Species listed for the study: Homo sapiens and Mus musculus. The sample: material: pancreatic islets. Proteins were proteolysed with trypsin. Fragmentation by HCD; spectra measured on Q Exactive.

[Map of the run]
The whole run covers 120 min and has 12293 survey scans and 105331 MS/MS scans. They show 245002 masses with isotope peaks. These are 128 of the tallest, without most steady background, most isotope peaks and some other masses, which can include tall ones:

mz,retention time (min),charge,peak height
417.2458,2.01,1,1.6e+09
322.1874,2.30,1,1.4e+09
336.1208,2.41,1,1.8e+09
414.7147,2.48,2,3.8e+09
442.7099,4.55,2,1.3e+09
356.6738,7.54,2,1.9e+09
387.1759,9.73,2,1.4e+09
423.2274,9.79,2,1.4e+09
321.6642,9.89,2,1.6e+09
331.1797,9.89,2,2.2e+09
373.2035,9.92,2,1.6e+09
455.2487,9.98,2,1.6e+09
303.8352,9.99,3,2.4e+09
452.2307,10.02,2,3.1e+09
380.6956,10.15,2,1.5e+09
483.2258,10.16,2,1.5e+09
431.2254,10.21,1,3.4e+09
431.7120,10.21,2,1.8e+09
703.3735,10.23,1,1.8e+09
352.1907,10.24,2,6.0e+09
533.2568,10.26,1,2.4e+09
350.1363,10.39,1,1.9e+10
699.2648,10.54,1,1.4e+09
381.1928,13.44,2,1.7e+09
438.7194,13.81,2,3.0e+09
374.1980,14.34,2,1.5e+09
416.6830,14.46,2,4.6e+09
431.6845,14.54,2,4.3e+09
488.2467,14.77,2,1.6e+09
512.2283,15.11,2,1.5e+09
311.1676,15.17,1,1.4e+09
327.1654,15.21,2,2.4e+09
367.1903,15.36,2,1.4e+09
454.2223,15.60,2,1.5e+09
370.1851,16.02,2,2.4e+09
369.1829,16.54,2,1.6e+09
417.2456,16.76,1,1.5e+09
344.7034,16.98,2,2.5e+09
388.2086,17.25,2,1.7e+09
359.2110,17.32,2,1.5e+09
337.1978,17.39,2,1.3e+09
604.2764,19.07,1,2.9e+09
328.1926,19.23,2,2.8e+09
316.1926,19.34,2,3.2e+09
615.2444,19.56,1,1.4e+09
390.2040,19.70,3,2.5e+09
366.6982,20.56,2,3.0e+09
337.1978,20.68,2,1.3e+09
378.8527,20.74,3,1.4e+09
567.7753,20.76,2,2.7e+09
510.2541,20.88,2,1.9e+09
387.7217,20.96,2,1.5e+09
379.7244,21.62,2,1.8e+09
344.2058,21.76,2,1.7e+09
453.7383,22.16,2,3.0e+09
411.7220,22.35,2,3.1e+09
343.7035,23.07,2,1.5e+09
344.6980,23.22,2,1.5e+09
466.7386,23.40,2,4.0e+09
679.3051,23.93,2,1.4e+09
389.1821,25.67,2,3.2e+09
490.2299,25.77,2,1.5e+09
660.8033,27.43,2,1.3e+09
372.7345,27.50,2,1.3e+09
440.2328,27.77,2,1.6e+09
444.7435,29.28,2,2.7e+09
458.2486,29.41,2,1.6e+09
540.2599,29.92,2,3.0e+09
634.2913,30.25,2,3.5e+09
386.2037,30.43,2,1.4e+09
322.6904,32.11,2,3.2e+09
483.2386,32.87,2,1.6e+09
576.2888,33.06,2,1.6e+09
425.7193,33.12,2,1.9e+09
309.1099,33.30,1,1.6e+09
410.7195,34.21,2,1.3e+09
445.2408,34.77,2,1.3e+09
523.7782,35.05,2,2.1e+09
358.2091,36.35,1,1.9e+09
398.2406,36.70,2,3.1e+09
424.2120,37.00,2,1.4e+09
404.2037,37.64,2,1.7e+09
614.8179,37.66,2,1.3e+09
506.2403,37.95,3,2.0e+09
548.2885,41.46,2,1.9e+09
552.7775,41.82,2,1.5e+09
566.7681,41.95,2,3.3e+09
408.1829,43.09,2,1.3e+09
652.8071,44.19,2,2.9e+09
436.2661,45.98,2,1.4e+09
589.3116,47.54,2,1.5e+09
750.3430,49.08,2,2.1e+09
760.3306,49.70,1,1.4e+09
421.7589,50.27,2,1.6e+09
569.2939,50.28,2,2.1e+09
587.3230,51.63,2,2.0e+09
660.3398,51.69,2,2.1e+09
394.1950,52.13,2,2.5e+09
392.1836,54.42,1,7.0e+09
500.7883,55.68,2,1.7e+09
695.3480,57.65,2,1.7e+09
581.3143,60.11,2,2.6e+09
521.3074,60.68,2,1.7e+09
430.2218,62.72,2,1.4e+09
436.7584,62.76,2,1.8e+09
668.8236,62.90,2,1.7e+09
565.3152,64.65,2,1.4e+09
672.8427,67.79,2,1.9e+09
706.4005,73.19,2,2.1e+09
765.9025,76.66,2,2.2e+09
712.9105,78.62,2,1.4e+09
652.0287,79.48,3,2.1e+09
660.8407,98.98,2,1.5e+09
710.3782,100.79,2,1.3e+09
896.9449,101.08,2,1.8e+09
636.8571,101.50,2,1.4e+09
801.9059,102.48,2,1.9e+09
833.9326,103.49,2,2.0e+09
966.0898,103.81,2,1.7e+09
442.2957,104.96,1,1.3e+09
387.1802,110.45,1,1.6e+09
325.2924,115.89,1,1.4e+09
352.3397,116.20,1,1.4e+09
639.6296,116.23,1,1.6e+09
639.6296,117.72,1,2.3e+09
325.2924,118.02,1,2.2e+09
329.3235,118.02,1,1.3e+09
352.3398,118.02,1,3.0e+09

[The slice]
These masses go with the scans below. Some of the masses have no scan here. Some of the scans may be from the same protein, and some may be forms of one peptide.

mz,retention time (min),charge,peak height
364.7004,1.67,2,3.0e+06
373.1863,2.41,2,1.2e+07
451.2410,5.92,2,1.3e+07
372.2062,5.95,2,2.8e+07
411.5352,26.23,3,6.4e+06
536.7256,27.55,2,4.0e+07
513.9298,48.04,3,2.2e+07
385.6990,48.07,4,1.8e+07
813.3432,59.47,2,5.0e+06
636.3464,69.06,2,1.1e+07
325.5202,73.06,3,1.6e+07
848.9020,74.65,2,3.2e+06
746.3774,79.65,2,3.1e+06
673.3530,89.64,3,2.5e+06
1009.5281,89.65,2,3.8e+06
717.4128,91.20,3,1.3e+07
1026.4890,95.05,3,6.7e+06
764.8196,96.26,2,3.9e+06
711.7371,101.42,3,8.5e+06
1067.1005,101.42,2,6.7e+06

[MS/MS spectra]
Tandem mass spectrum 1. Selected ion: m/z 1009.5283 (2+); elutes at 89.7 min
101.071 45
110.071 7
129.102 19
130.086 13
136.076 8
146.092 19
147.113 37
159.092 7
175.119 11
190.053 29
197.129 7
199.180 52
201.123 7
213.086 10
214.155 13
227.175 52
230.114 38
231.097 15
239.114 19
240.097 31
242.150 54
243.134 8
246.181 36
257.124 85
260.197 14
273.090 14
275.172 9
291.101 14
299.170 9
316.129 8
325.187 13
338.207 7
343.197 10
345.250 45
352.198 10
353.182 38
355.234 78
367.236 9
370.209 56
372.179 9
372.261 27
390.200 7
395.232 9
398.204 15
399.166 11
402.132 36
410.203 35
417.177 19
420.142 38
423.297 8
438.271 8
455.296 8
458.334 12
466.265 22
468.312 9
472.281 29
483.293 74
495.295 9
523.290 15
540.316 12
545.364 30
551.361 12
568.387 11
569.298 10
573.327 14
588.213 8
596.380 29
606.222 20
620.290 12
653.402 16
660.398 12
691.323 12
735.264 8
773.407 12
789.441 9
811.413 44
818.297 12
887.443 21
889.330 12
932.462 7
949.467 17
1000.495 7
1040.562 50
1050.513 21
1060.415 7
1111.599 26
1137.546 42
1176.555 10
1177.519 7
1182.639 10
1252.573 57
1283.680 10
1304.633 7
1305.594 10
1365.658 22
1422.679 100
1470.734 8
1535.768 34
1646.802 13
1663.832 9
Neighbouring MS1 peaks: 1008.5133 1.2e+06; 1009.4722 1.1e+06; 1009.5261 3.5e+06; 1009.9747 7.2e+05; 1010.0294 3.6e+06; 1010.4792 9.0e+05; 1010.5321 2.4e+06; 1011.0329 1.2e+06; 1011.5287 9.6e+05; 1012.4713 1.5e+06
What it could be:
#1 ILQQLGLDSTC[+57.0215]EDSIVVK: confident, 99%
From: Hexokinase HKDC1 (HKDC1, Q2TB90)
Matched peaks:
| m/z | ion |
|---|---|
| 101.071 | imm(Q) |
| 129.102 | y1-H2O |
| 130.086 | y1-NH3 |
| 147.113 | y1 |
| 199.180 | a2 |
| 201.123 | SI internal |
| 214.155 | LQ-CO internal |
| 227.175 | b2 |
| 242.150 | LQ internal |
| 246.181 | y2 |
| 257.124 | QQ internal |
| 299.170 | QLG internal |
| 338.207 | b3-NH3 |
| 345.250 | y3 |
| 355.234 | b3 |
| 370.209 | LQQ internal |
| 455.296 | a4 |
| 458.334 | y4 |
| 466.265 | b4-NH3 |
| 483.293 | b4 |
| 545.364 | y5 |
| 596.380 | b5 |
| 653.402 | b6 |
| 660.398 | y6 |
| 789.441 | y7 |
| 887.443 | y16-H2O^2 |
| 949.467 | y8 |
| 1050.513 | y9 |
| 1137.546 | y10 |
| 1252.573 | y11 |
| 1365.658 | y12 |
| 1422.679 | y13 |
| 1535.768 | y14 |
| 1646.802 | y15-NH3 |
| 1663.832 | y15 |

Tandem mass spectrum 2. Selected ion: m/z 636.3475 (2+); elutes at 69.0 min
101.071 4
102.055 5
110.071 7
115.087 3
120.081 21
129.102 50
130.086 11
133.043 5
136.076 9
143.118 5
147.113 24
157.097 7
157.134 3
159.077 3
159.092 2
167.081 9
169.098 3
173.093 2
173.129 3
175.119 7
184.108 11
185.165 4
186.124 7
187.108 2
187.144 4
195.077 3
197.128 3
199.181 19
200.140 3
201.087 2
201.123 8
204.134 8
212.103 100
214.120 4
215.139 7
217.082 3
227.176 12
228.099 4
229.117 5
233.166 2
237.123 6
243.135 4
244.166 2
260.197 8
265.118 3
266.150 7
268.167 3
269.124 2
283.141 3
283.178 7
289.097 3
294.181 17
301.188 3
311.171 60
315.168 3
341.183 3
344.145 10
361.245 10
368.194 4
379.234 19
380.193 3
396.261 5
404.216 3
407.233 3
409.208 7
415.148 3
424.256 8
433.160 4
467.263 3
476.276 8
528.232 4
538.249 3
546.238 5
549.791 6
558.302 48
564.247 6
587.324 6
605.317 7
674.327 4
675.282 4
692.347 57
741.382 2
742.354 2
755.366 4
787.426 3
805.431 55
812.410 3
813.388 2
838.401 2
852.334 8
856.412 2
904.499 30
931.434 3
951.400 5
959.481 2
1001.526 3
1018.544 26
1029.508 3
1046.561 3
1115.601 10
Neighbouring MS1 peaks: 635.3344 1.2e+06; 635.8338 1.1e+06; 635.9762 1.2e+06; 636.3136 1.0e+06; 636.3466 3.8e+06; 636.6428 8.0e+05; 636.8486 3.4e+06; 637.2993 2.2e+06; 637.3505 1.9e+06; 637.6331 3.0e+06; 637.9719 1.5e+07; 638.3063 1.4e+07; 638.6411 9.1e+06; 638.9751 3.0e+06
What it could be:
#1 GVPNVISEDTLK: confident, 99%
From: FHF complex subunit HOOK interacting protein 2A (FHIP2A, Q5W0V3)
Matched peaks:
| m/z | ion |
|---|---|
| 102.055 | imm(E) |
| 129.102 | a2 |
| 130.086 | y1-NH3 |
| 147.113 | y1 |
| 157.097 | b2 |
| 260.197 | y2 |
| 311.171 | VPN internal |
| 361.245 | y3 |
| 368.194 | b4 |
| 424.256 | PNVI internal |
| 433.160 | SEDT internal |
| 467.263 | b5 |
| 476.276 | y4 |
| 549.791 | y10-NH3^2 |
| 558.302 | y10^2 |
| 605.317 | y5 |
| 692.347 | y6 |
| 787.426 | y7-H2O |
| 805.431 | y7 |
| 904.499 | y8 |
| 1001.526 | y9-NH3 |
| 1018.544 | y9 |
| 1115.601 | y10 |
Likely interfering peptide: LLATLC[+57.0215]SAEVC[+57.0215]QC[+57.0215]AEGK [z=3] - y2 204.134, b2 227.176, y4 404.216, y5 564.247, y7 852.334, y8 951.400, b9 959.481

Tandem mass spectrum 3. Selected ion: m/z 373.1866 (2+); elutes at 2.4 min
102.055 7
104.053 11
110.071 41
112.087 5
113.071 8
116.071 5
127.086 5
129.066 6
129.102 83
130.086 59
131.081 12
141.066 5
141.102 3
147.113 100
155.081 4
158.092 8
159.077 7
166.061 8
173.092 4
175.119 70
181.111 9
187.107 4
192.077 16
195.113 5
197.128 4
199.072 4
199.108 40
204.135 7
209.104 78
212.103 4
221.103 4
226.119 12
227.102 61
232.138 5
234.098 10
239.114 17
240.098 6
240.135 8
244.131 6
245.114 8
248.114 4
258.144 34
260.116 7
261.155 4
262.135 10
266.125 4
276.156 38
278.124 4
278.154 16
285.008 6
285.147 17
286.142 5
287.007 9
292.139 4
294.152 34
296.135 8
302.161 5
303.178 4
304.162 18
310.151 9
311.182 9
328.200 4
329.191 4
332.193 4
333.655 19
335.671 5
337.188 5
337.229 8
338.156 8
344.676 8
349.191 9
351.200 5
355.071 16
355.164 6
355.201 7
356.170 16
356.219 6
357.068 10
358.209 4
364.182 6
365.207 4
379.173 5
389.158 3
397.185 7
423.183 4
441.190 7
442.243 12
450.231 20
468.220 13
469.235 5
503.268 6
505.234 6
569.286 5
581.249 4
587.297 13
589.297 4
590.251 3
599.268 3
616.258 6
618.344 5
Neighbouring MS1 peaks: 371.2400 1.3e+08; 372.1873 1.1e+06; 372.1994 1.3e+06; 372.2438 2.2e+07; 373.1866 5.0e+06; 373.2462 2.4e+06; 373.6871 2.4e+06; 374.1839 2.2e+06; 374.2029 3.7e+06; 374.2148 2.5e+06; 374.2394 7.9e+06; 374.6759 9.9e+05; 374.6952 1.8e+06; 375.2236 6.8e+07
What it could be:
#1 GTHTAMK: confident, 99%
From: Electron transfer flavoprotein-ubiquinone oxidoreductase, mitochondrial (ETFDH, Q16134)
Matched peaks:
| m/z | ion |
|---|---|
| 104.053 | imm(M) |
| 110.071 | imm(H) |
| 129.102 | y1-H2O |
| 130.086 | y1-NH3 |
| 131.081 | a2 |
| 141.066 | b2-H2O |
| 147.113 | y1 |
| 159.077 | b2 |
| 278.124 | b3-H2O |
| 278.154 | y2 |
| 285.147 | y5-H2O^2 |
| 292.139 | HTA-H2O internal |
| 294.152 | y5^2 |
| 296.135 | b3 |
| 310.151 | HTA internal |
| 335.671 | y6-H2O^2 |
| 344.676 | y6^2 |
| 349.191 | y3 |
| 364.182 | p-H2O^2 |
| 379.173 | b4-H2O |
| 397.185 | b4 |
| 441.190 | HTAM internal |
| 468.220 | b5 |
| 569.286 | y5-H2O |
| 581.249 | b6-H2O |
| 587.297 | y5 |
| 599.268 | b6 |

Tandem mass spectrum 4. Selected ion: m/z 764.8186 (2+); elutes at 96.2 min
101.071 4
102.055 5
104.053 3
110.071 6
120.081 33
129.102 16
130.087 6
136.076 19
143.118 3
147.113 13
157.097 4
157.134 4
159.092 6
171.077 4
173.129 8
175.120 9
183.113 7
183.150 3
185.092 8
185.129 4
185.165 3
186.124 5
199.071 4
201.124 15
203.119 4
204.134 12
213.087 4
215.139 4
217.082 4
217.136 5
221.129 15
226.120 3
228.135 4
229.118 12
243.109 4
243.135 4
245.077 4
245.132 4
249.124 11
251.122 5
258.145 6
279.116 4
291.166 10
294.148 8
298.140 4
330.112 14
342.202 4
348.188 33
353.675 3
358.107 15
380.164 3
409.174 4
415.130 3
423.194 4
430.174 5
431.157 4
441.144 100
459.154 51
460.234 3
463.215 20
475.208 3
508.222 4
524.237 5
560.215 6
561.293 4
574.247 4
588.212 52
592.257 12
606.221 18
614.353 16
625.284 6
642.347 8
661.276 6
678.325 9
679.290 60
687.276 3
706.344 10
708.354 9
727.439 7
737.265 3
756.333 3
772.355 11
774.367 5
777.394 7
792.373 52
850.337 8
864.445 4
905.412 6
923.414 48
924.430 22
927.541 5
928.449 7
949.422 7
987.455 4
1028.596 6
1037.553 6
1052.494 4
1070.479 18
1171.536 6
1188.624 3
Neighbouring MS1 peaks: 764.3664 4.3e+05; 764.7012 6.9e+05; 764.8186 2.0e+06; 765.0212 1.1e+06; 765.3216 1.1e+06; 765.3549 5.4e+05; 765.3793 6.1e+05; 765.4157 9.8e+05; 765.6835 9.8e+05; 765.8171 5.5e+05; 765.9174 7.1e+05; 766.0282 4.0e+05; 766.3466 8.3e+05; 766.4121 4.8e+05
What it could be:
#1 C[+39.9949]DVTFMLSEDGSGK: likely, 70%
From: Hexokinase HKDC1 (HKDC1, Q2TB90), if the peptide is right
Matched peaks:
| m/z | ion |
|---|---|
| 102.055 | imm(E) |
| 104.053 | imm(M) |
| 120.081 | imm(F) |
| 129.102 | y1-H2O |
| 130.087 | y1-NH3 |
| 147.113 | y1 |
| 173.129 | VT-CO internal |
| 183.113 | VT-H2O internal |
| 186.124 | y2-H2O |
| 199.071 | SE-H2O internal |
| 201.124 | VT internal |
| 204.134 | y2 |
| 217.082 | SE internal |
| 217.136 | ML-CO internal |
| 221.129 | TF-CO internal |
| 245.077 | ED internal |
| 245.132 | ML internal |
| 249.124 | TF internal |
| 251.122 | FM-CO internal |
| 279.116 | FM internal |
| 291.166 | y3 |
| 330.112 | a3 |
| 348.188 | y4 |
| 358.107 | b3 |
| 380.164 | TFM internal |
| 431.157 | a4 |
| 441.144 | b4-H2O |
| 459.154 | b4 |
| 463.215 | y5 |
| 574.247 | y6-H2O |
| 588.212 | b5-H2O |
| 592.257 | y6 |
| 606.221 | b5 |
| 661.276 | y7-H2O |
| 679.290 | y7 |
| 737.265 | b6 |
| 774.367 | y8-H2O |
| 792.373 | y8 |
| 905.412 | y9-H2O |
| 923.414 | y9 |
| 1070.479 | y10 |
| 1171.536 | y11 |

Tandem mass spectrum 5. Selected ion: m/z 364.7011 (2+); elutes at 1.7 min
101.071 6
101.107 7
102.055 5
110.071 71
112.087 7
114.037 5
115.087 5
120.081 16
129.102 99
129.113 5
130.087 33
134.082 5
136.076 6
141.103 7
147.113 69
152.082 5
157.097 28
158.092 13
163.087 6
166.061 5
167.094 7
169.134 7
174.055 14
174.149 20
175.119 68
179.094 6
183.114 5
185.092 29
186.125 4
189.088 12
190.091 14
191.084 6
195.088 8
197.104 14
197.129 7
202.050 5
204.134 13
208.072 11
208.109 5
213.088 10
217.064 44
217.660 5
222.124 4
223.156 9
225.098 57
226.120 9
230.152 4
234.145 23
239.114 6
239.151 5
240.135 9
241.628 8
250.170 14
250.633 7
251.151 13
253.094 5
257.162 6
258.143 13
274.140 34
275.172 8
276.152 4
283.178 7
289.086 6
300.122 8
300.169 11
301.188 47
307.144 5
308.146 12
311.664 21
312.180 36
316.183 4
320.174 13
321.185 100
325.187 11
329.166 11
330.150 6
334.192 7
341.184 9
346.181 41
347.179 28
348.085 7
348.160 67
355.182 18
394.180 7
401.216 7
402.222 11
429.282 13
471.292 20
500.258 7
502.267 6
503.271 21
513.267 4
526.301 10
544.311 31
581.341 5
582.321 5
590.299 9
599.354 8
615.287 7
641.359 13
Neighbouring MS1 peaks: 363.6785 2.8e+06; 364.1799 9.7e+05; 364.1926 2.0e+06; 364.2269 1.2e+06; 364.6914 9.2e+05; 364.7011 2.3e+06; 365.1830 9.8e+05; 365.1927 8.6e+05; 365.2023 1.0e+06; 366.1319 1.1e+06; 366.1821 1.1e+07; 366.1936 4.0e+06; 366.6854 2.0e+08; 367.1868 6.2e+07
What it could be:
#1 SPDKPGK: confident, 99%
From: Hepatocyte nuclear factor 3-alpha (FOXA1, P55317) (or a close relative)
Matched peaks:
| m/z | ion |
|---|---|
| 101.107 | imm(K) |
| 129.102 | y1-H2O |
| 130.087 | y1-NH3 |
| 147.113 | y1 |
| 157.097 | a2 |
| 185.092 | b2 |
| 186.125 | y2-H2O |
| 204.134 | y2 |
| 283.178 | y3-H2O |
| 300.122 | b3 |
| 301.188 | y3 |
| 312.180 | y6-H2O^2 |
| 321.185 | y6^2 |
| 341.184 | PDK internal |
| 429.282 | y4 |
| 526.301 | y5-H2O |
| 544.311 | y5 |
| 641.359 | y6 |

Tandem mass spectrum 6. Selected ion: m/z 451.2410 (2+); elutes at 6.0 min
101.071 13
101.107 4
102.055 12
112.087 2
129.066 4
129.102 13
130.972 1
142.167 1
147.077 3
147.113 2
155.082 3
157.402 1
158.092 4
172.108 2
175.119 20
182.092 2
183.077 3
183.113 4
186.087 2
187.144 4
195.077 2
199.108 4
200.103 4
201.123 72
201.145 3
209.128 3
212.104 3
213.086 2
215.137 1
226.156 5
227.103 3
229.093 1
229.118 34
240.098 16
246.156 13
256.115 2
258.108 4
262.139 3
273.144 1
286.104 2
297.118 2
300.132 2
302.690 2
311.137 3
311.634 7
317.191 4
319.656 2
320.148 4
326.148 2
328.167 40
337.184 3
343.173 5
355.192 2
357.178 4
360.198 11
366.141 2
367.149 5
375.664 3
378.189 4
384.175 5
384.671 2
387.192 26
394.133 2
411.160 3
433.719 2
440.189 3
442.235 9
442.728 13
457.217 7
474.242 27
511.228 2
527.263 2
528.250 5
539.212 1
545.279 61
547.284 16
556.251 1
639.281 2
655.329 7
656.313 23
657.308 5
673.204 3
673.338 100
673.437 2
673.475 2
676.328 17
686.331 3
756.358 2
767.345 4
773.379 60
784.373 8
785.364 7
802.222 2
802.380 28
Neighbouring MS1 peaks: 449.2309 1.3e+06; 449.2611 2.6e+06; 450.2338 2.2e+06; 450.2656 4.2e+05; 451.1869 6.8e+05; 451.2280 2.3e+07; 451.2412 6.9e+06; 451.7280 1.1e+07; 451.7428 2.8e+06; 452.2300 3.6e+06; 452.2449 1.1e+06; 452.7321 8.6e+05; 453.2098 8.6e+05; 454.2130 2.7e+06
What it could be:
#1 KPETEAAR: confident, 99%
From: WD repeat-containing protein 5 (WDR5, P61964)
Matched peaks:
| m/z | ion |
|---|---|
| 101.107 | a1 |
| 102.055 | imm(E) |
| 112.087 | imm(R-NH3) |
| 158.092 | y1-NH3 |
| 175.119 | y1 |
| 209.128 | b2-NH3 |
| 226.156 | b2 |
| 246.156 | y2 |
| 317.191 | y3 |
| 319.656 | b6-H2O^2 |
| 320.148 | b6-NH3^2 |
| 337.184 | b3-H2O |
| 355.192 | b3 |
| 378.189 | y7-H2O^2 |
| 387.192 | y7^2 |
| 442.235 | p-H2O^2 |
| 442.728 | p-NH3^2 |
| 547.284 | y5 |
| 676.328 | y6 |
| 756.358 | y7-NH3 |
| 773.379 | y7 |

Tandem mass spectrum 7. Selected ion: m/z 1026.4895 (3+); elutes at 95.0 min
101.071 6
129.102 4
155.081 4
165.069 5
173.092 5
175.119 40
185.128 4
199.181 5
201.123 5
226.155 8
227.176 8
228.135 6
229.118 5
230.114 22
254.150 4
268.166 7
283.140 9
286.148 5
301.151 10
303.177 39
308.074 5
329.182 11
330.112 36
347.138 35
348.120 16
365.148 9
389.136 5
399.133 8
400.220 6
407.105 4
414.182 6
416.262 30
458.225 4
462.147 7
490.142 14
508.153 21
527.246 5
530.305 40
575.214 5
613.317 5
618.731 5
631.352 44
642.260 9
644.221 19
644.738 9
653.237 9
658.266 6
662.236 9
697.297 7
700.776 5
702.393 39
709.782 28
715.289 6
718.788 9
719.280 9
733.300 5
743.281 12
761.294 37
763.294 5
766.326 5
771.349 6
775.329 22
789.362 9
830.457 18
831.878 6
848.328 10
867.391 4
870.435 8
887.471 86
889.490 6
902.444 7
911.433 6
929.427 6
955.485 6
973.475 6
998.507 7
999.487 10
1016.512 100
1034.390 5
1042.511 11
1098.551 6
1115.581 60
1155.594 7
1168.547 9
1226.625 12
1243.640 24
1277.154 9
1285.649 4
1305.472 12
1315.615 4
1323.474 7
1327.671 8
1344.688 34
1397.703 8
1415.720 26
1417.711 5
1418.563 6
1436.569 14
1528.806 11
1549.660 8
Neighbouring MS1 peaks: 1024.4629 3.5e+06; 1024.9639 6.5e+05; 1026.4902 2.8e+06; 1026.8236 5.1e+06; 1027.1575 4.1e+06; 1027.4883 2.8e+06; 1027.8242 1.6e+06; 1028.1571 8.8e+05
What it could be:
#1 EAM[+15.9949]C[+57.0215]PGVSGEDSSLLLATQVEGQATNLQR: confident, 99%
From: Junction plakoglobin (JUP, P14923)
Matched peaks:
| m/z | ion |
|---|---|
| 101.071 | imm(Q) |
| 155.081 | PG internal |
| 173.092 | a2 |
| 175.119 | y1 |
| 185.128 | LA internal |
| 199.181 | LL-CO internal |
| 201.123 | SL internal |
| 227.176 | LL internal |
| 228.135 | QV internal |
| 229.118 | VE internal |
| 230.114 | TQ internal |
| 254.150 | PGV internal |
| 283.140 | ATQ-H2O internal |
| 286.148 | y2-NH3 |
| 301.151 | ATQ internal |
| 303.177 | y2 |
| 308.074 | M[+15.9949]C[+57.0215] internal |
| 329.182 | TQV internal |
| 330.112 | b3-H2O |
| 348.120 | b3 |
| 400.220 | ATQV internal |
| 414.182 | C[+57.0215]PGV internal |
| 416.262 | y3 |
| 458.225 | TQVE internal |
| 462.147 | M[+15.9949]C[+57.0215]PG internal |
| 490.142 | b4-H2O |
| 508.153 | b4 |
| 527.246 | PGVSGE internal |
| 530.305 | y4 |
| 613.317 | y11-H2O^2 |
| 631.352 | y5 |
| 644.221 | b6-H2O |
| 697.297 | b7-CH4SO |
| 702.393 | y6 |
| 733.300 | a7 |
| 743.281 | b7-H2O |
| 761.294 | b7 |
| 848.328 | b8 |
| 870.435 | y8-NH3 |
| 887.471 | y8 |
| 998.507 | y9-H2O |
| 999.487 | y9-NH3 |
| 1016.512 | y9 |
| 1034.390 | b10 |
| 1098.551 | y10-NH3 |
| 1115.581 | y10 |
| 1243.640 | y11 |
| 1277.154 | y25-NH3^2 |
| 1285.649 | y25^2 |
| 1305.472 | b13-H2O |
| 1323.474 | b13 |
| 1327.671 | y12-NH3 |
| 1344.688 | y12 |
| 1397.703 | y13-H2O |
| 1415.720 | y13 |
| 1418.563 | b14-H2O |
| 1436.569 | b14 |
| 1528.806 | y14 |
| 1549.660 | b15 |

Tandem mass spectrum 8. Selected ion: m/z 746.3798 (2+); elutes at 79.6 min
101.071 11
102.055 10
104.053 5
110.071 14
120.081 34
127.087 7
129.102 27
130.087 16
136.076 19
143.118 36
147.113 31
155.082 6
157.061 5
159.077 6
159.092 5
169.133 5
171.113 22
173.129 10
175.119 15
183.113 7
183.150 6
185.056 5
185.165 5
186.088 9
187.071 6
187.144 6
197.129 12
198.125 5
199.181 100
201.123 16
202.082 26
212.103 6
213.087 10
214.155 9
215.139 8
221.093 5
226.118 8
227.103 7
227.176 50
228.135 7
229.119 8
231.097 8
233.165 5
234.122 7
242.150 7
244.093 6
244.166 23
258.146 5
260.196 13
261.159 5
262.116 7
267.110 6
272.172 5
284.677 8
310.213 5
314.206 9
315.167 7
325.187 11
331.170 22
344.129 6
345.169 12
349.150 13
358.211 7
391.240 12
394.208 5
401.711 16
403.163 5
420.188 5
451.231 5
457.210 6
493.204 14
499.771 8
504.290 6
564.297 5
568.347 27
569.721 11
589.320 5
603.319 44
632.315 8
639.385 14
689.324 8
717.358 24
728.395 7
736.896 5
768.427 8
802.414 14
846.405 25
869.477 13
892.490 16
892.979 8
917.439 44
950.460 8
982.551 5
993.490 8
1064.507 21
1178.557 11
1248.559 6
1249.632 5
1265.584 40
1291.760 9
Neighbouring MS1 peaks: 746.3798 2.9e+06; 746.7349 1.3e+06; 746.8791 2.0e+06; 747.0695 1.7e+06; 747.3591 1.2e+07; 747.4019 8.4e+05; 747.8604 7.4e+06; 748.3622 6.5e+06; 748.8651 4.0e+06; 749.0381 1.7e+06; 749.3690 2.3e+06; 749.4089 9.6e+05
What it could be:
#1 ILSNFAENPDMLK: confident, 99%
From: Armadillo repeat-containing X-linked protein 2 (ARMCX2, Q7L311)
Matched peaks:
| m/z | ion |
|---|---|
| 102.055 | imm(E) |
| 104.053 | imm(M) |
| 120.081 | imm(F) |
| 129.102 | y1-H2O |
| 130.087 | y1-NH3 |
| 147.113 | y1 |
| 199.181 | a2 |
| 227.176 | b2 |
| 260.196 | y2 |
| 314.206 | b3 |
| 315.167 | LSN internal |
| 344.129 | PDM internal |
| 349.150 | SNF internal |
| 391.240 | y3 |
| 420.188 | SNFA internal |
| 457.210 | PDML internal |
| 603.319 | y5 |
| 717.358 | y6 |
| 846.405 | y7 |
| 917.439 | y8 |
| 1064.507 | y9 |
| 1178.557 | y10 |
| 1248.559 | y11-NH3 |
| 1265.584 | y11 |

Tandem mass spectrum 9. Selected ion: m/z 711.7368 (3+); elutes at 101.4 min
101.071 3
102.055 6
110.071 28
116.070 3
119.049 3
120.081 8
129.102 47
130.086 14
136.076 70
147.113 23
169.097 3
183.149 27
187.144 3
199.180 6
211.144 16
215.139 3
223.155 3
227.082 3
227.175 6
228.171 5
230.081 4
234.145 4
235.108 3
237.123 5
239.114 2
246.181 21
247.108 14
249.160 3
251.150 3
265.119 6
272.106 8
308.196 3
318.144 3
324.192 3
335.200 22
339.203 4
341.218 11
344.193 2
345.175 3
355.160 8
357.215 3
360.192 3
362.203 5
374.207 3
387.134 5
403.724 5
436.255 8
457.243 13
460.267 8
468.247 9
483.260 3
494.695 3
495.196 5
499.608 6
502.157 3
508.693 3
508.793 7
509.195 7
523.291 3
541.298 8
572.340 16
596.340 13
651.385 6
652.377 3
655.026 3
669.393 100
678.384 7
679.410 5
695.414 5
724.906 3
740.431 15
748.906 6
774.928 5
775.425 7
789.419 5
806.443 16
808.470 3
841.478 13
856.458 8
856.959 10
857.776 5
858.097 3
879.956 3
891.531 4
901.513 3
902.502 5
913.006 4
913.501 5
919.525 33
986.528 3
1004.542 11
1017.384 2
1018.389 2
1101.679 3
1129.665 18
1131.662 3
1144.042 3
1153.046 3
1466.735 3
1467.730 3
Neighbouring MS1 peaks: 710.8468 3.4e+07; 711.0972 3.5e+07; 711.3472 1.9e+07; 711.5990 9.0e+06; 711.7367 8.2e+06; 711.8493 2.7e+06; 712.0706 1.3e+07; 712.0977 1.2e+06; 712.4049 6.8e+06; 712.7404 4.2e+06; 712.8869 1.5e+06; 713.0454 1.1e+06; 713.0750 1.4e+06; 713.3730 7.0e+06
What it could be:
#1 [-17.0265]-QLVKPEQLPIYTAPPLQSK: confident, 99%
From: MICOS complex subunit MIC27 (APOOL, Q6UXV4)
Matched peaks:
| m/z | ion |
|---|---|
| 101.071 | imm(Q) |
| 102.055 | imm(E) |
| 129.102 | y1-H2O |
| 130.086 | y1-NH3 |
| 136.076 | imm(Y) |
| 147.113 | y1 |
| 169.097 | AP internal |
| 183.149 | LP-CO internal |
| 211.144 | LP internal |
| 228.171 | VK internal |
| 234.145 | y2 |
| 237.123 | YT-CO internal |
| 247.108 | YT-H2O internal |
| 265.119 | YT internal |
| 308.196 | PPL internal |
| 324.192 | b3 |
| 335.200 | y6^2 |
| 339.203 | QLP internal |
| 344.193 | y3-H2O |
| 345.175 | y3-NH3 |
| 355.160 | PEQ internal |
| 362.203 | y3 |
| 374.207 | PIY internal |
| 403.724 | b7^2 |
| 436.255 | PPLQ internal |
| 460.267 | b8^2 |
| 468.247 | PEQL internal |
| 483.260 | KPEQ internal |
| 508.793 | b9^2 |
| 523.291 | PPLQS internal |
| 572.340 | y5 |
| 651.385 | y6-H2O |
| 669.393 | y6 |
| 678.384 | b6 |
| 740.431 | y7 |
| 789.419 | b7-NH3 |
| 806.443 | b7 |
| 841.478 | y8 |
| 891.531 | a8 |
| 901.513 | b8-H2O |
| 902.502 | b8-NH3 |
| 919.525 | b8 |
| 986.528 | y9-H2O |
| 1004.542 | y9 |
| 1129.665 | b10 |

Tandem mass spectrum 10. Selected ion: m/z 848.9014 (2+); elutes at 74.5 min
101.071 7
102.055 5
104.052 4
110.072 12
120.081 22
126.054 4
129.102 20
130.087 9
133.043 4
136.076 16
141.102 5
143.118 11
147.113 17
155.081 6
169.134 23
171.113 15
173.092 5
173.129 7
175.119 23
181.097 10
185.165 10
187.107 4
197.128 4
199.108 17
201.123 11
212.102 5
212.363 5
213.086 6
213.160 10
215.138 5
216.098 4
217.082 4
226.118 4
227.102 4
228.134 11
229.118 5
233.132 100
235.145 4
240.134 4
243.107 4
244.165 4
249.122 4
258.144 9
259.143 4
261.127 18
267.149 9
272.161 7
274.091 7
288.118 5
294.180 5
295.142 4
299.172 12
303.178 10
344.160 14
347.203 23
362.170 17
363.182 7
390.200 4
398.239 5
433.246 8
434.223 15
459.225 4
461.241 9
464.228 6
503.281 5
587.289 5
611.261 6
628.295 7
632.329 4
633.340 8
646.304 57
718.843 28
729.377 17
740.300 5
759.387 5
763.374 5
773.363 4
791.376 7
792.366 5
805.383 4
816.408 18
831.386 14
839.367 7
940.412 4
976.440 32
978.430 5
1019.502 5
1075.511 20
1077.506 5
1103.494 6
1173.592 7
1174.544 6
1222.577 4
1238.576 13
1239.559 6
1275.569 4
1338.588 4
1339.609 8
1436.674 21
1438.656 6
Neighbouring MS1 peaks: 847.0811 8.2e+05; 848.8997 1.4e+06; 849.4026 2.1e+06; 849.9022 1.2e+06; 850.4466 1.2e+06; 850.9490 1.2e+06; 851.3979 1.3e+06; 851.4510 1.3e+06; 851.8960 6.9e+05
What it could be:
#1 M[+15.9949]LPTYVC[+57.0215]GLPDGTEK: confident, 99%
From: Hexokinase HKDC1 (HKDC1, Q2TB90)
Matched peaks:
| m/z | ion |
|---|---|
| 102.055 | imm(E) |
| 104.052 | imm(M) |
| 129.102 | y1-H2O |
| 130.087 | y1-NH3 |
| 133.043 | imm(C(cam)) |
| 136.076 | imm(Y) |
| 147.113 | y1 |
| 197.128 | b2-CH4SO |
| 233.132 | a2 |
| 258.144 | y2-H2O |
| 261.127 | b2 |
| 288.118 | GTE internal |
| 294.180 | b3-CH4SO |
| 344.160 | PTY-H2O internal |
| 362.170 | PTY internal |
| 434.223 | y4 |
| 459.225 | b4 |
| 461.241 | PTYV internal |
| 628.295 | y6-H2O |
| 646.304 | y6 |
| 718.843 | y13^2 |
| 759.387 | y7 |
| 816.408 | y8 |
| 976.440 | y9 |
| 1075.511 | y10 |
| 1238.576 | y11 |
| 1339.609 | y12 |
| 1436.674 | y13 |

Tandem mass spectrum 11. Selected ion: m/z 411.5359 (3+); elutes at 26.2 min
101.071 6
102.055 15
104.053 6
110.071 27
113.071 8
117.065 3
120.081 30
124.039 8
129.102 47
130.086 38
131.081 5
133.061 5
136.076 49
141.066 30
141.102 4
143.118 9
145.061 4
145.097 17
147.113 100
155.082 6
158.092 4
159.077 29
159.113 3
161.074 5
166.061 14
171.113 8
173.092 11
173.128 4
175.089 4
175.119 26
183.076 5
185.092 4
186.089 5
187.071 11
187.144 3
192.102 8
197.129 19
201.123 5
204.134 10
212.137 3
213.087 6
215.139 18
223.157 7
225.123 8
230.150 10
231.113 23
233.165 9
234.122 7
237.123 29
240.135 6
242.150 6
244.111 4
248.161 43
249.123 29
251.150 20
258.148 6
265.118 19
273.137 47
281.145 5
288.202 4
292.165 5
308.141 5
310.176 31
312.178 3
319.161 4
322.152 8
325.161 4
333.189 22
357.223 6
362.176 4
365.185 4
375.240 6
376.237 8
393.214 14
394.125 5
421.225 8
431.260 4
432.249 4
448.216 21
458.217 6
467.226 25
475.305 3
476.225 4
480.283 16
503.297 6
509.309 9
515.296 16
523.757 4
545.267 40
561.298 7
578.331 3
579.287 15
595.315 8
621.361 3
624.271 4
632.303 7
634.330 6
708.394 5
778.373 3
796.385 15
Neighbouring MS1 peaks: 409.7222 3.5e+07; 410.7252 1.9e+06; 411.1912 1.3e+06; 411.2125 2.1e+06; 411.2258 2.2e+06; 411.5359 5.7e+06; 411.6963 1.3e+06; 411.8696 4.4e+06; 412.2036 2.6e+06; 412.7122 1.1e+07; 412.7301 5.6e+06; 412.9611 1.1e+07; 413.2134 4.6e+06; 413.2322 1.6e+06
What it could be:
#1 GEIHGGSN[+0.9840]GIYK: confident, 99%
From: Steryl-sulfatase (STS, P08842)
Matched peaks:
| m/z | ion |
|---|---|
| 102.055 | imm(E) |
| 110.071 | imm(H) |
| 129.102 | y1-H2O |
| 130.086 | y1-NH3 |
| 136.076 | imm(Y) |
| 147.113 | y1 |
| 159.077 | a2 |
| 187.071 | b2 |
| 212.137 | y3^2 |
| 292.165 | y2-H2O |
| 310.176 | y2 |
| 458.217 | y9-H2O^2 |
| 467.226 | y9^2 |
| 476.225 | b5-H2O |
| 480.283 | y4 |
| 579.287 | y11-H2O^2 |
| 595.315 | y5 |
| 778.373 | y8-H2O |
| 796.385 | y8 |

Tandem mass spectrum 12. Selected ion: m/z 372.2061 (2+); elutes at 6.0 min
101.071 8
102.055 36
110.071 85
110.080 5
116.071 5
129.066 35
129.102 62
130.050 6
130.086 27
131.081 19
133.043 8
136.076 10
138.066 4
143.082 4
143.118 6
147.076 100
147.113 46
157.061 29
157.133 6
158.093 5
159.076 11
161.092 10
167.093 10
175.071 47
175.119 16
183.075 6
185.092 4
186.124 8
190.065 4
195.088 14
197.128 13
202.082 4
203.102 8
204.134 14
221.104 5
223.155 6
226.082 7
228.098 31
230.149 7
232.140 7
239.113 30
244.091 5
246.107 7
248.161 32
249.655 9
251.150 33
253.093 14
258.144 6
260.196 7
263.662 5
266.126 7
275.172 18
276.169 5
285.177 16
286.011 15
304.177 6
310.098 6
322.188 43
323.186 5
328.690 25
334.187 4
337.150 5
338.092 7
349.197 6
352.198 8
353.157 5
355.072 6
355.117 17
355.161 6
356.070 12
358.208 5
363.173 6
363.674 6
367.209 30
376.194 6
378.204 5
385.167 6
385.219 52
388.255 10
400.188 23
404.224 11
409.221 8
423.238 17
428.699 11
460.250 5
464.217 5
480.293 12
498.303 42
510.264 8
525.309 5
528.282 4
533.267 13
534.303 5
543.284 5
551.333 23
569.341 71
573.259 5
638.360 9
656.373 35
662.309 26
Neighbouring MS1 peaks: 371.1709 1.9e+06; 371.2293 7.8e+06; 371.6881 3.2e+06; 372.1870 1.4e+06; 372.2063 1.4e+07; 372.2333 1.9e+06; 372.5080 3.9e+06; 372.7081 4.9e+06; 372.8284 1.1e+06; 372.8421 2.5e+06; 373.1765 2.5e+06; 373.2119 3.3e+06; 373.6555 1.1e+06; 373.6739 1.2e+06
What it could be:
#1 SSALHTK: confident, 99%
From: Hexokinase HKDC1 (HKDC1, Q2TB90)
Matched peaks:
| m/z | ion |
|---|---|
| 110.071 | imm(H) |
| 129.102 | y1-H2O |
| 130.086 | y1-NH3 |
| 131.081 | SA-CO internal |
| 147.076 | a2 |
| 147.113 | y1 |
| 157.061 | b2-H2O |
| 159.076 | SA internal |
| 175.071 | b2 |
| 221.104 | HT-H2O internal |
| 223.155 | LH-CO internal |
| 228.098 | b3-H2O |
| 230.149 | y2-H2O |
| 239.113 | HT internal |
| 246.107 | b3 |
| 248.161 | y2 |
| 249.655 | y4^2 |
| 251.150 | LH internal |
| 276.169 | y5-H2O^2 |
| 285.177 | y5^2 |
| 322.188 | ALH internal |
| 328.690 | y6^2 |
| 334.187 | LHT-H2O internal |
| 352.198 | LHT internal |
| 367.209 | y3-H2O |
| 385.219 | y3 |
| 409.221 | SALH internal |
| 423.238 | ALHT internal |
| 480.293 | y4-H2O |
| 498.303 | y4 |
| 551.333 | y5-H2O |
| 569.341 | y5 |
| 638.360 | y6-H2O |
| 656.373 | y6 |

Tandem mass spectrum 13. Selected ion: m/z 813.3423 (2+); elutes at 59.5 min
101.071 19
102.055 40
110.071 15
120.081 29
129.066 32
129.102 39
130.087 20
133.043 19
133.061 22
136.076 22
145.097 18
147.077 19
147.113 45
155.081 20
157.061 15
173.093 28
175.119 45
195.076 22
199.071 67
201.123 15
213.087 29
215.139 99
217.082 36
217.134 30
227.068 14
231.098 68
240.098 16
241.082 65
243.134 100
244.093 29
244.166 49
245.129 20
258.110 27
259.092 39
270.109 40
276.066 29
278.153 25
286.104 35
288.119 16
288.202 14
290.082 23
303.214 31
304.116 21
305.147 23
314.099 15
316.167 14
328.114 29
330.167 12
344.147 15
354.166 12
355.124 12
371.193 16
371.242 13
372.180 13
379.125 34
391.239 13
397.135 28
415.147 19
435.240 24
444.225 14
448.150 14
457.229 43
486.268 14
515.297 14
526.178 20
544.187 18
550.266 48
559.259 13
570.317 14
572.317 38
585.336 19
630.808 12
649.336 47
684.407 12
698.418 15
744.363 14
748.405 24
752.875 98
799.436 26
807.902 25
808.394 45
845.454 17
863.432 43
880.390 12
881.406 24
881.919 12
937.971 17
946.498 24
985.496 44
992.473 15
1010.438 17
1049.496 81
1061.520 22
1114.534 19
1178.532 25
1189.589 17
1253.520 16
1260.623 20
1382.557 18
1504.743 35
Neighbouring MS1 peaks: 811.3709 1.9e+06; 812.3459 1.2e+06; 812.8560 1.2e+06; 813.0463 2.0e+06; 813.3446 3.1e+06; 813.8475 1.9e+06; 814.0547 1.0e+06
What it could be:
#1 ATDC[+57.0215]EGEDVVDM[+15.9949]LR: confident, 99%
From: Hexokinase HKDC1 (HKDC1, Q2TB90)
Matched peaks:
| m/z | ion |
|---|---|
| 102.055 | imm(E) |
| 133.043 | imm(C(cam)) |
| 145.097 | a2 |
| 155.081 | b2-H2O |
| 173.093 | b2 |
| 175.119 | y1 |
| 270.109 | b3-H2O |
| 288.119 | b3 |
| 288.202 | y2 |
| 371.242 | y3-CH4SO |
| 435.240 | y3 |
| 448.150 | b4 |
| 486.268 | y4-CH4SO |
| 550.266 | y4 |
| 585.336 | y5-CH4SO |
| 649.336 | y5 |
| 684.407 | y6-CH4SO |
| 748.405 | y6 |
| 799.436 | y7-CH4SO |
| 863.432 | y7 |
| 985.496 | y9-CH4SO |
| 992.473 | y8 |
| 1049.496 | y9 |
| 1114.534 | y10-CH4SO |
| 1178.532 | y10 |
Likely interfering peptide: EESSELEQPFAQDTSSVGPDRK [z=3] - y1 147.113, b2 259.092, y2 303.214, y4 515.297, y5 572.317, y8 845.454, y9 946.498, y10 1061.520, y11 1189.589, y12 1260.623, y14 1504.743

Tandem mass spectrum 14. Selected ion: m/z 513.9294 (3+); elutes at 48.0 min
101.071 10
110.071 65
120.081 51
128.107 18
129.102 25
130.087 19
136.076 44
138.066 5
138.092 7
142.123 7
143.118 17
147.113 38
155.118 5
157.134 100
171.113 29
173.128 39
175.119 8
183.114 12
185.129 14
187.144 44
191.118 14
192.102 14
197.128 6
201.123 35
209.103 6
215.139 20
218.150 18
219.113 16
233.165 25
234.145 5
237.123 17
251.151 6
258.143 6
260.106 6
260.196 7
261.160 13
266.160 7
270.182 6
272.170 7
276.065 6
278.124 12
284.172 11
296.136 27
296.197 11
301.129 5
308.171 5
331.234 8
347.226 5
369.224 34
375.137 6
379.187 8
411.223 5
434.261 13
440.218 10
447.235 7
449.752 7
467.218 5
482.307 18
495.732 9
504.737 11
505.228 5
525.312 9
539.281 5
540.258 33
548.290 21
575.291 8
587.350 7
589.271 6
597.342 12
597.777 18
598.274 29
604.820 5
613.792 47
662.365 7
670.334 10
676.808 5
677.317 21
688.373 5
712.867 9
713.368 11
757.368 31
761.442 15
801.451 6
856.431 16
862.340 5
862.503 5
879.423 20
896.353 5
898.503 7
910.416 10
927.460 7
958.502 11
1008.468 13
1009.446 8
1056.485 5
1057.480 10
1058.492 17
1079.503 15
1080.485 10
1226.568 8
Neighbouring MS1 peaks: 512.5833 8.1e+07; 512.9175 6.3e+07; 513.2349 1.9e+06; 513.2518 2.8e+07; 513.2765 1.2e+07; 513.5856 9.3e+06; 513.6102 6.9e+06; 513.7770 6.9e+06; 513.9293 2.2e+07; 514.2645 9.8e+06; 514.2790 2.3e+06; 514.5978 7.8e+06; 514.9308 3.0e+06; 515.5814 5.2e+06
What it could be:
#1 VTIFAEGC[+57.0215]HGHLAK: confident, 99%
From: Electron transfer flavoprotein-ubiquinone oxidoreductase, mitochondrial (ETFDH, Q16134)
Matched peaks:
| m/z | ion |
|---|---|
| 110.071 | imm(H) |
| 120.081 | imm(F) |
| 129.102 | y1-H2O |
| 130.087 | y1-NH3 |
| 147.113 | y1 |
| 173.128 | a2 |
| 183.114 | b2-H2O |
| 201.123 | b2 |
| 218.150 | y2 |
| 296.197 | b3-H2O |
| 308.171 | GHL internal |
| 331.234 | y3 |
| 440.218 | y8^2 |
| 495.732 | y9-H2O^2 |
| 504.737 | y9^2 |
| 525.312 | y5 |
| 540.258 | y10^2 |
| 613.792 | y11^2 |
| 662.365 | y6 |
| 670.334 | y12^2 |
| 879.423 | y8 |
| 1008.468 | y9 |
| 1079.503 | y10 |
| 1226.568 | y11 |

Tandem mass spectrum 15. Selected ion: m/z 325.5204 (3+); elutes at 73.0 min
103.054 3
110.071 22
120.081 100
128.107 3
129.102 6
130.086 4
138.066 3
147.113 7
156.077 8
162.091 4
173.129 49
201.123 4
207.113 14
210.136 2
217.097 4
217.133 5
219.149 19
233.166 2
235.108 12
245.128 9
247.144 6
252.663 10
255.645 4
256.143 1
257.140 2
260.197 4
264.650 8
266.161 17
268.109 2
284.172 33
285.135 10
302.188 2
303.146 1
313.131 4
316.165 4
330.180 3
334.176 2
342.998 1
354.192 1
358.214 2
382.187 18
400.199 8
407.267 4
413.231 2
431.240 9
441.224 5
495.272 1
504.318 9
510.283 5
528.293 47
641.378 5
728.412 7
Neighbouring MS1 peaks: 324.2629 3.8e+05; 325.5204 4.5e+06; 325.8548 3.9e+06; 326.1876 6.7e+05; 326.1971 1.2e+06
What it could be:
#1 VFSIPFHK: confident, 99%
From: Integrin alpha-2 (ITGA2, P17301)
Matched peaks:
| m/z | ion |
|---|---|
| 110.071 | imm(H) |
| 120.081 | imm(F) |
| 129.102 | y1-H2O |
| 130.086 | y1-NH3 |
| 147.113 | y1 |
| 173.129 | SI-CO internal |
| 201.123 | SI internal |
| 207.113 | FS-CO internal |
| 217.097 | FS-H2O internal |
| 217.133 | PF-CO internal |
| 219.149 | a2 |
| 235.108 | FS internal |
| 245.128 | PF internal |
| 247.144 | b2 |
| 257.140 | FH-CO internal |
| 264.650 | y4^2 |
| 266.161 | y2-H2O |
| 284.172 | y2 |
| 285.135 | FH internal |
| 316.165 | b3-H2O |
| 334.176 | b3 |
| 358.214 | IPF internal |
| 382.187 | PFH internal |
| 413.231 | y3-H2O |
| 431.240 | y3 |
| 495.272 | IPFH internal |
| 510.283 | y4-H2O |
| 528.293 | y4 |
| 641.378 | y5 |
| 728.412 | y6 |

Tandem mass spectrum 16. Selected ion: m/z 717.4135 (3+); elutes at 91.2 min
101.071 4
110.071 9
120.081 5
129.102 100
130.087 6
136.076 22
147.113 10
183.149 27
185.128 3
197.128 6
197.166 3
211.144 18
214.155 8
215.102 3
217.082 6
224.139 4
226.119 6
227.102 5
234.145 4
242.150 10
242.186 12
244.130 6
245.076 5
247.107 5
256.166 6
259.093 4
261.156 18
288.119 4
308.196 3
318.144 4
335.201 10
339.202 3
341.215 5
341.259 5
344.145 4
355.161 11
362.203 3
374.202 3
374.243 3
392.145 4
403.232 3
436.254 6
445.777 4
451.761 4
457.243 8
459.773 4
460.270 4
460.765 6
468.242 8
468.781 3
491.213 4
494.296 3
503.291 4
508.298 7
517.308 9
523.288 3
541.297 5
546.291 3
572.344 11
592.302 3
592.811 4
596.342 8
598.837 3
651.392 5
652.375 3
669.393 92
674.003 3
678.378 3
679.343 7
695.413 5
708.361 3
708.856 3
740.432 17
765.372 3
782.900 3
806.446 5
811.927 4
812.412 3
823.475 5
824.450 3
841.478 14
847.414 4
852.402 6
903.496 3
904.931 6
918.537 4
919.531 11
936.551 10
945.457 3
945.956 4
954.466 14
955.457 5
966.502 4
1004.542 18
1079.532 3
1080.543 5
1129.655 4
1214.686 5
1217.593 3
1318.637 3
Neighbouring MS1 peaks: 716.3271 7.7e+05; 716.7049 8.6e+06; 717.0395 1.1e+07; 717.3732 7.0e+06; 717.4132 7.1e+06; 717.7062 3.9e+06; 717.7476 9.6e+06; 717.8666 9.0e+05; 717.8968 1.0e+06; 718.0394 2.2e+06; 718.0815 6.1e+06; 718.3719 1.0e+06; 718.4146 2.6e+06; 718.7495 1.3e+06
Against scan 9, the neutral mass is about 17.03 Da heavier. Shared peaks include scan 9's y2, y3, y5, y6, y6^2, y7, y8 and y9. Shifted by that mass, divided by the ion's charge: scan 9's b3 to 341.215, b6 to 695.413, b7 to 823.475, b8 to 936.551, b8^2 to 468.781.
What it could be:
#1 QLVKPEQLPIYTAPPLQSK: confident, 99%
From: MICOS complex subunit MIC27 (APOOL, Q6UXV4)
Matched peaks:
| m/z | ion |
|---|---|
| 101.071 | a1 |
| 129.102 | y1-H2O |
| 130.087 | y1-NH3 |
| 136.076 | imm(Y) |
| 147.113 | y1 |
| 183.149 | LP-CO internal |
| 211.144 | LP internal |
| 214.155 | a2 |
| 224.139 | b2-H2O |
| 227.102 | PE internal |
| 234.145 | y2 |
| 242.150 | b2 |
| 308.196 | PPL internal |
| 335.201 | y6^2 |
| 339.202 | b6-H2O^2 |
| 341.215 | b3 |
| 355.161 | PEQ internal |
| 362.203 | y3 |
| 403.232 | b7-H2O^2 |
| 436.254 | PPLQ internal |
| 459.773 | b8-H2O^2 |
| 460.270 | b8-NH3^2 |
| 468.781 | b8^2 |
| 508.298 | b9-H2O^2 |
| 517.308 | b9^2 |
| 523.288 | PPLQS internal |
| 546.291 | PIYTA internal |
| 572.344 | y5 |
| 598.837 | y11-H2O^2 |
| 651.392 | y6-H2O |
| 652.375 | y6-NH3 |
| 669.393 | y6 |
| 678.378 | b6-NH3 |
| 695.413 | b6 |
| 740.432 | y7 |
| 806.446 | b7-NH3 |
| 823.475 | b7 |
| 824.450 | y8-NH3 |
| 841.478 | y8 |
| 918.537 | b8-H2O |
| 919.531 | b8-NH3 |
| 936.551 | b8 |
| 1004.542 | y9 |
| 1129.655 | b10-NH3 |
| 1214.686 | y11 |

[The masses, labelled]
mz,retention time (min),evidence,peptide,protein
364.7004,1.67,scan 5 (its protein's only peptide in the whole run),SPDKPGK,FOXA1 (or a close relative) (rests on one peptide)
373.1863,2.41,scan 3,GTHTAMK,ETFDH
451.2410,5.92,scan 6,KPETEAAR,WDR5
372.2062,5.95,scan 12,SSALHTK,HKDC1
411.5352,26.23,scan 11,GEIHGGSN[+0.9840]GIYK,STS
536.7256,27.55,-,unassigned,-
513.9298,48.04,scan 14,VTIFAEGC[+57.0215]HGHLAK,ETFDH
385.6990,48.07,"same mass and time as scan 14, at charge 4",VTIFAEGC[+57.0215]HGHLAK,ETFDH
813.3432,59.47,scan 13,ATDC[+57.0215]EGEDVVDM[+15.9949]LR,HKDC1
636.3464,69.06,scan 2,GVPNVISEDTLK,FHIP2A
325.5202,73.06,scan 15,VFSIPFHK,ITGA2
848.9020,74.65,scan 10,M[+15.9949]LPTYVC[+57.0215]GLPDGTEK,HKDC1
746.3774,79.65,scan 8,ILSNFAENPDMLK,ARMCX2
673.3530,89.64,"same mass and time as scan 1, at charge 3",ILQQLGLDSTC[+57.0215]EDSIVVK,HKDC1
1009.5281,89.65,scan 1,ILQQLGLDSTC[+57.0215]EDSIVVK,HKDC1
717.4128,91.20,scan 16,QLVKPEQLPIYTAPPLQSK,APOOL
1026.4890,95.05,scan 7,EAM[+15.9949]C[+57.0215]PGVSGEDSSLLLATQVEGQATNLQR,JUP
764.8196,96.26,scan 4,C[+39.9949]DVTFMLSEDGSGK (uncertain),"HKDC1, if the peptide is right"
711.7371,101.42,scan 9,[-17.0265]-QLVKPEQLPIYTAPPLQSK,APOOL
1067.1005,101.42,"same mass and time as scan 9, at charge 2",[-17.0265]-QLVKPEQLPIYTAPPLQSK,APOOL

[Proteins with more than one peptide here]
- Scans 1, 10, 12 and 13: 4 peptides of Hexokinase HKDC1 (HKDC1, Q2TB90). These scans cover residues 325-331, 511-525, 624-637 and 802-819 of its 917 residues. Scan 4 may belong here too.
- Scans 3 and 14: 2 peptides of Electron transfer flavoprotein-ubiquinone oxidoreductase, mitochondrial (ETFDH, Q16134). These scans cover residues 241-254 and 399-405 of its 617 residues.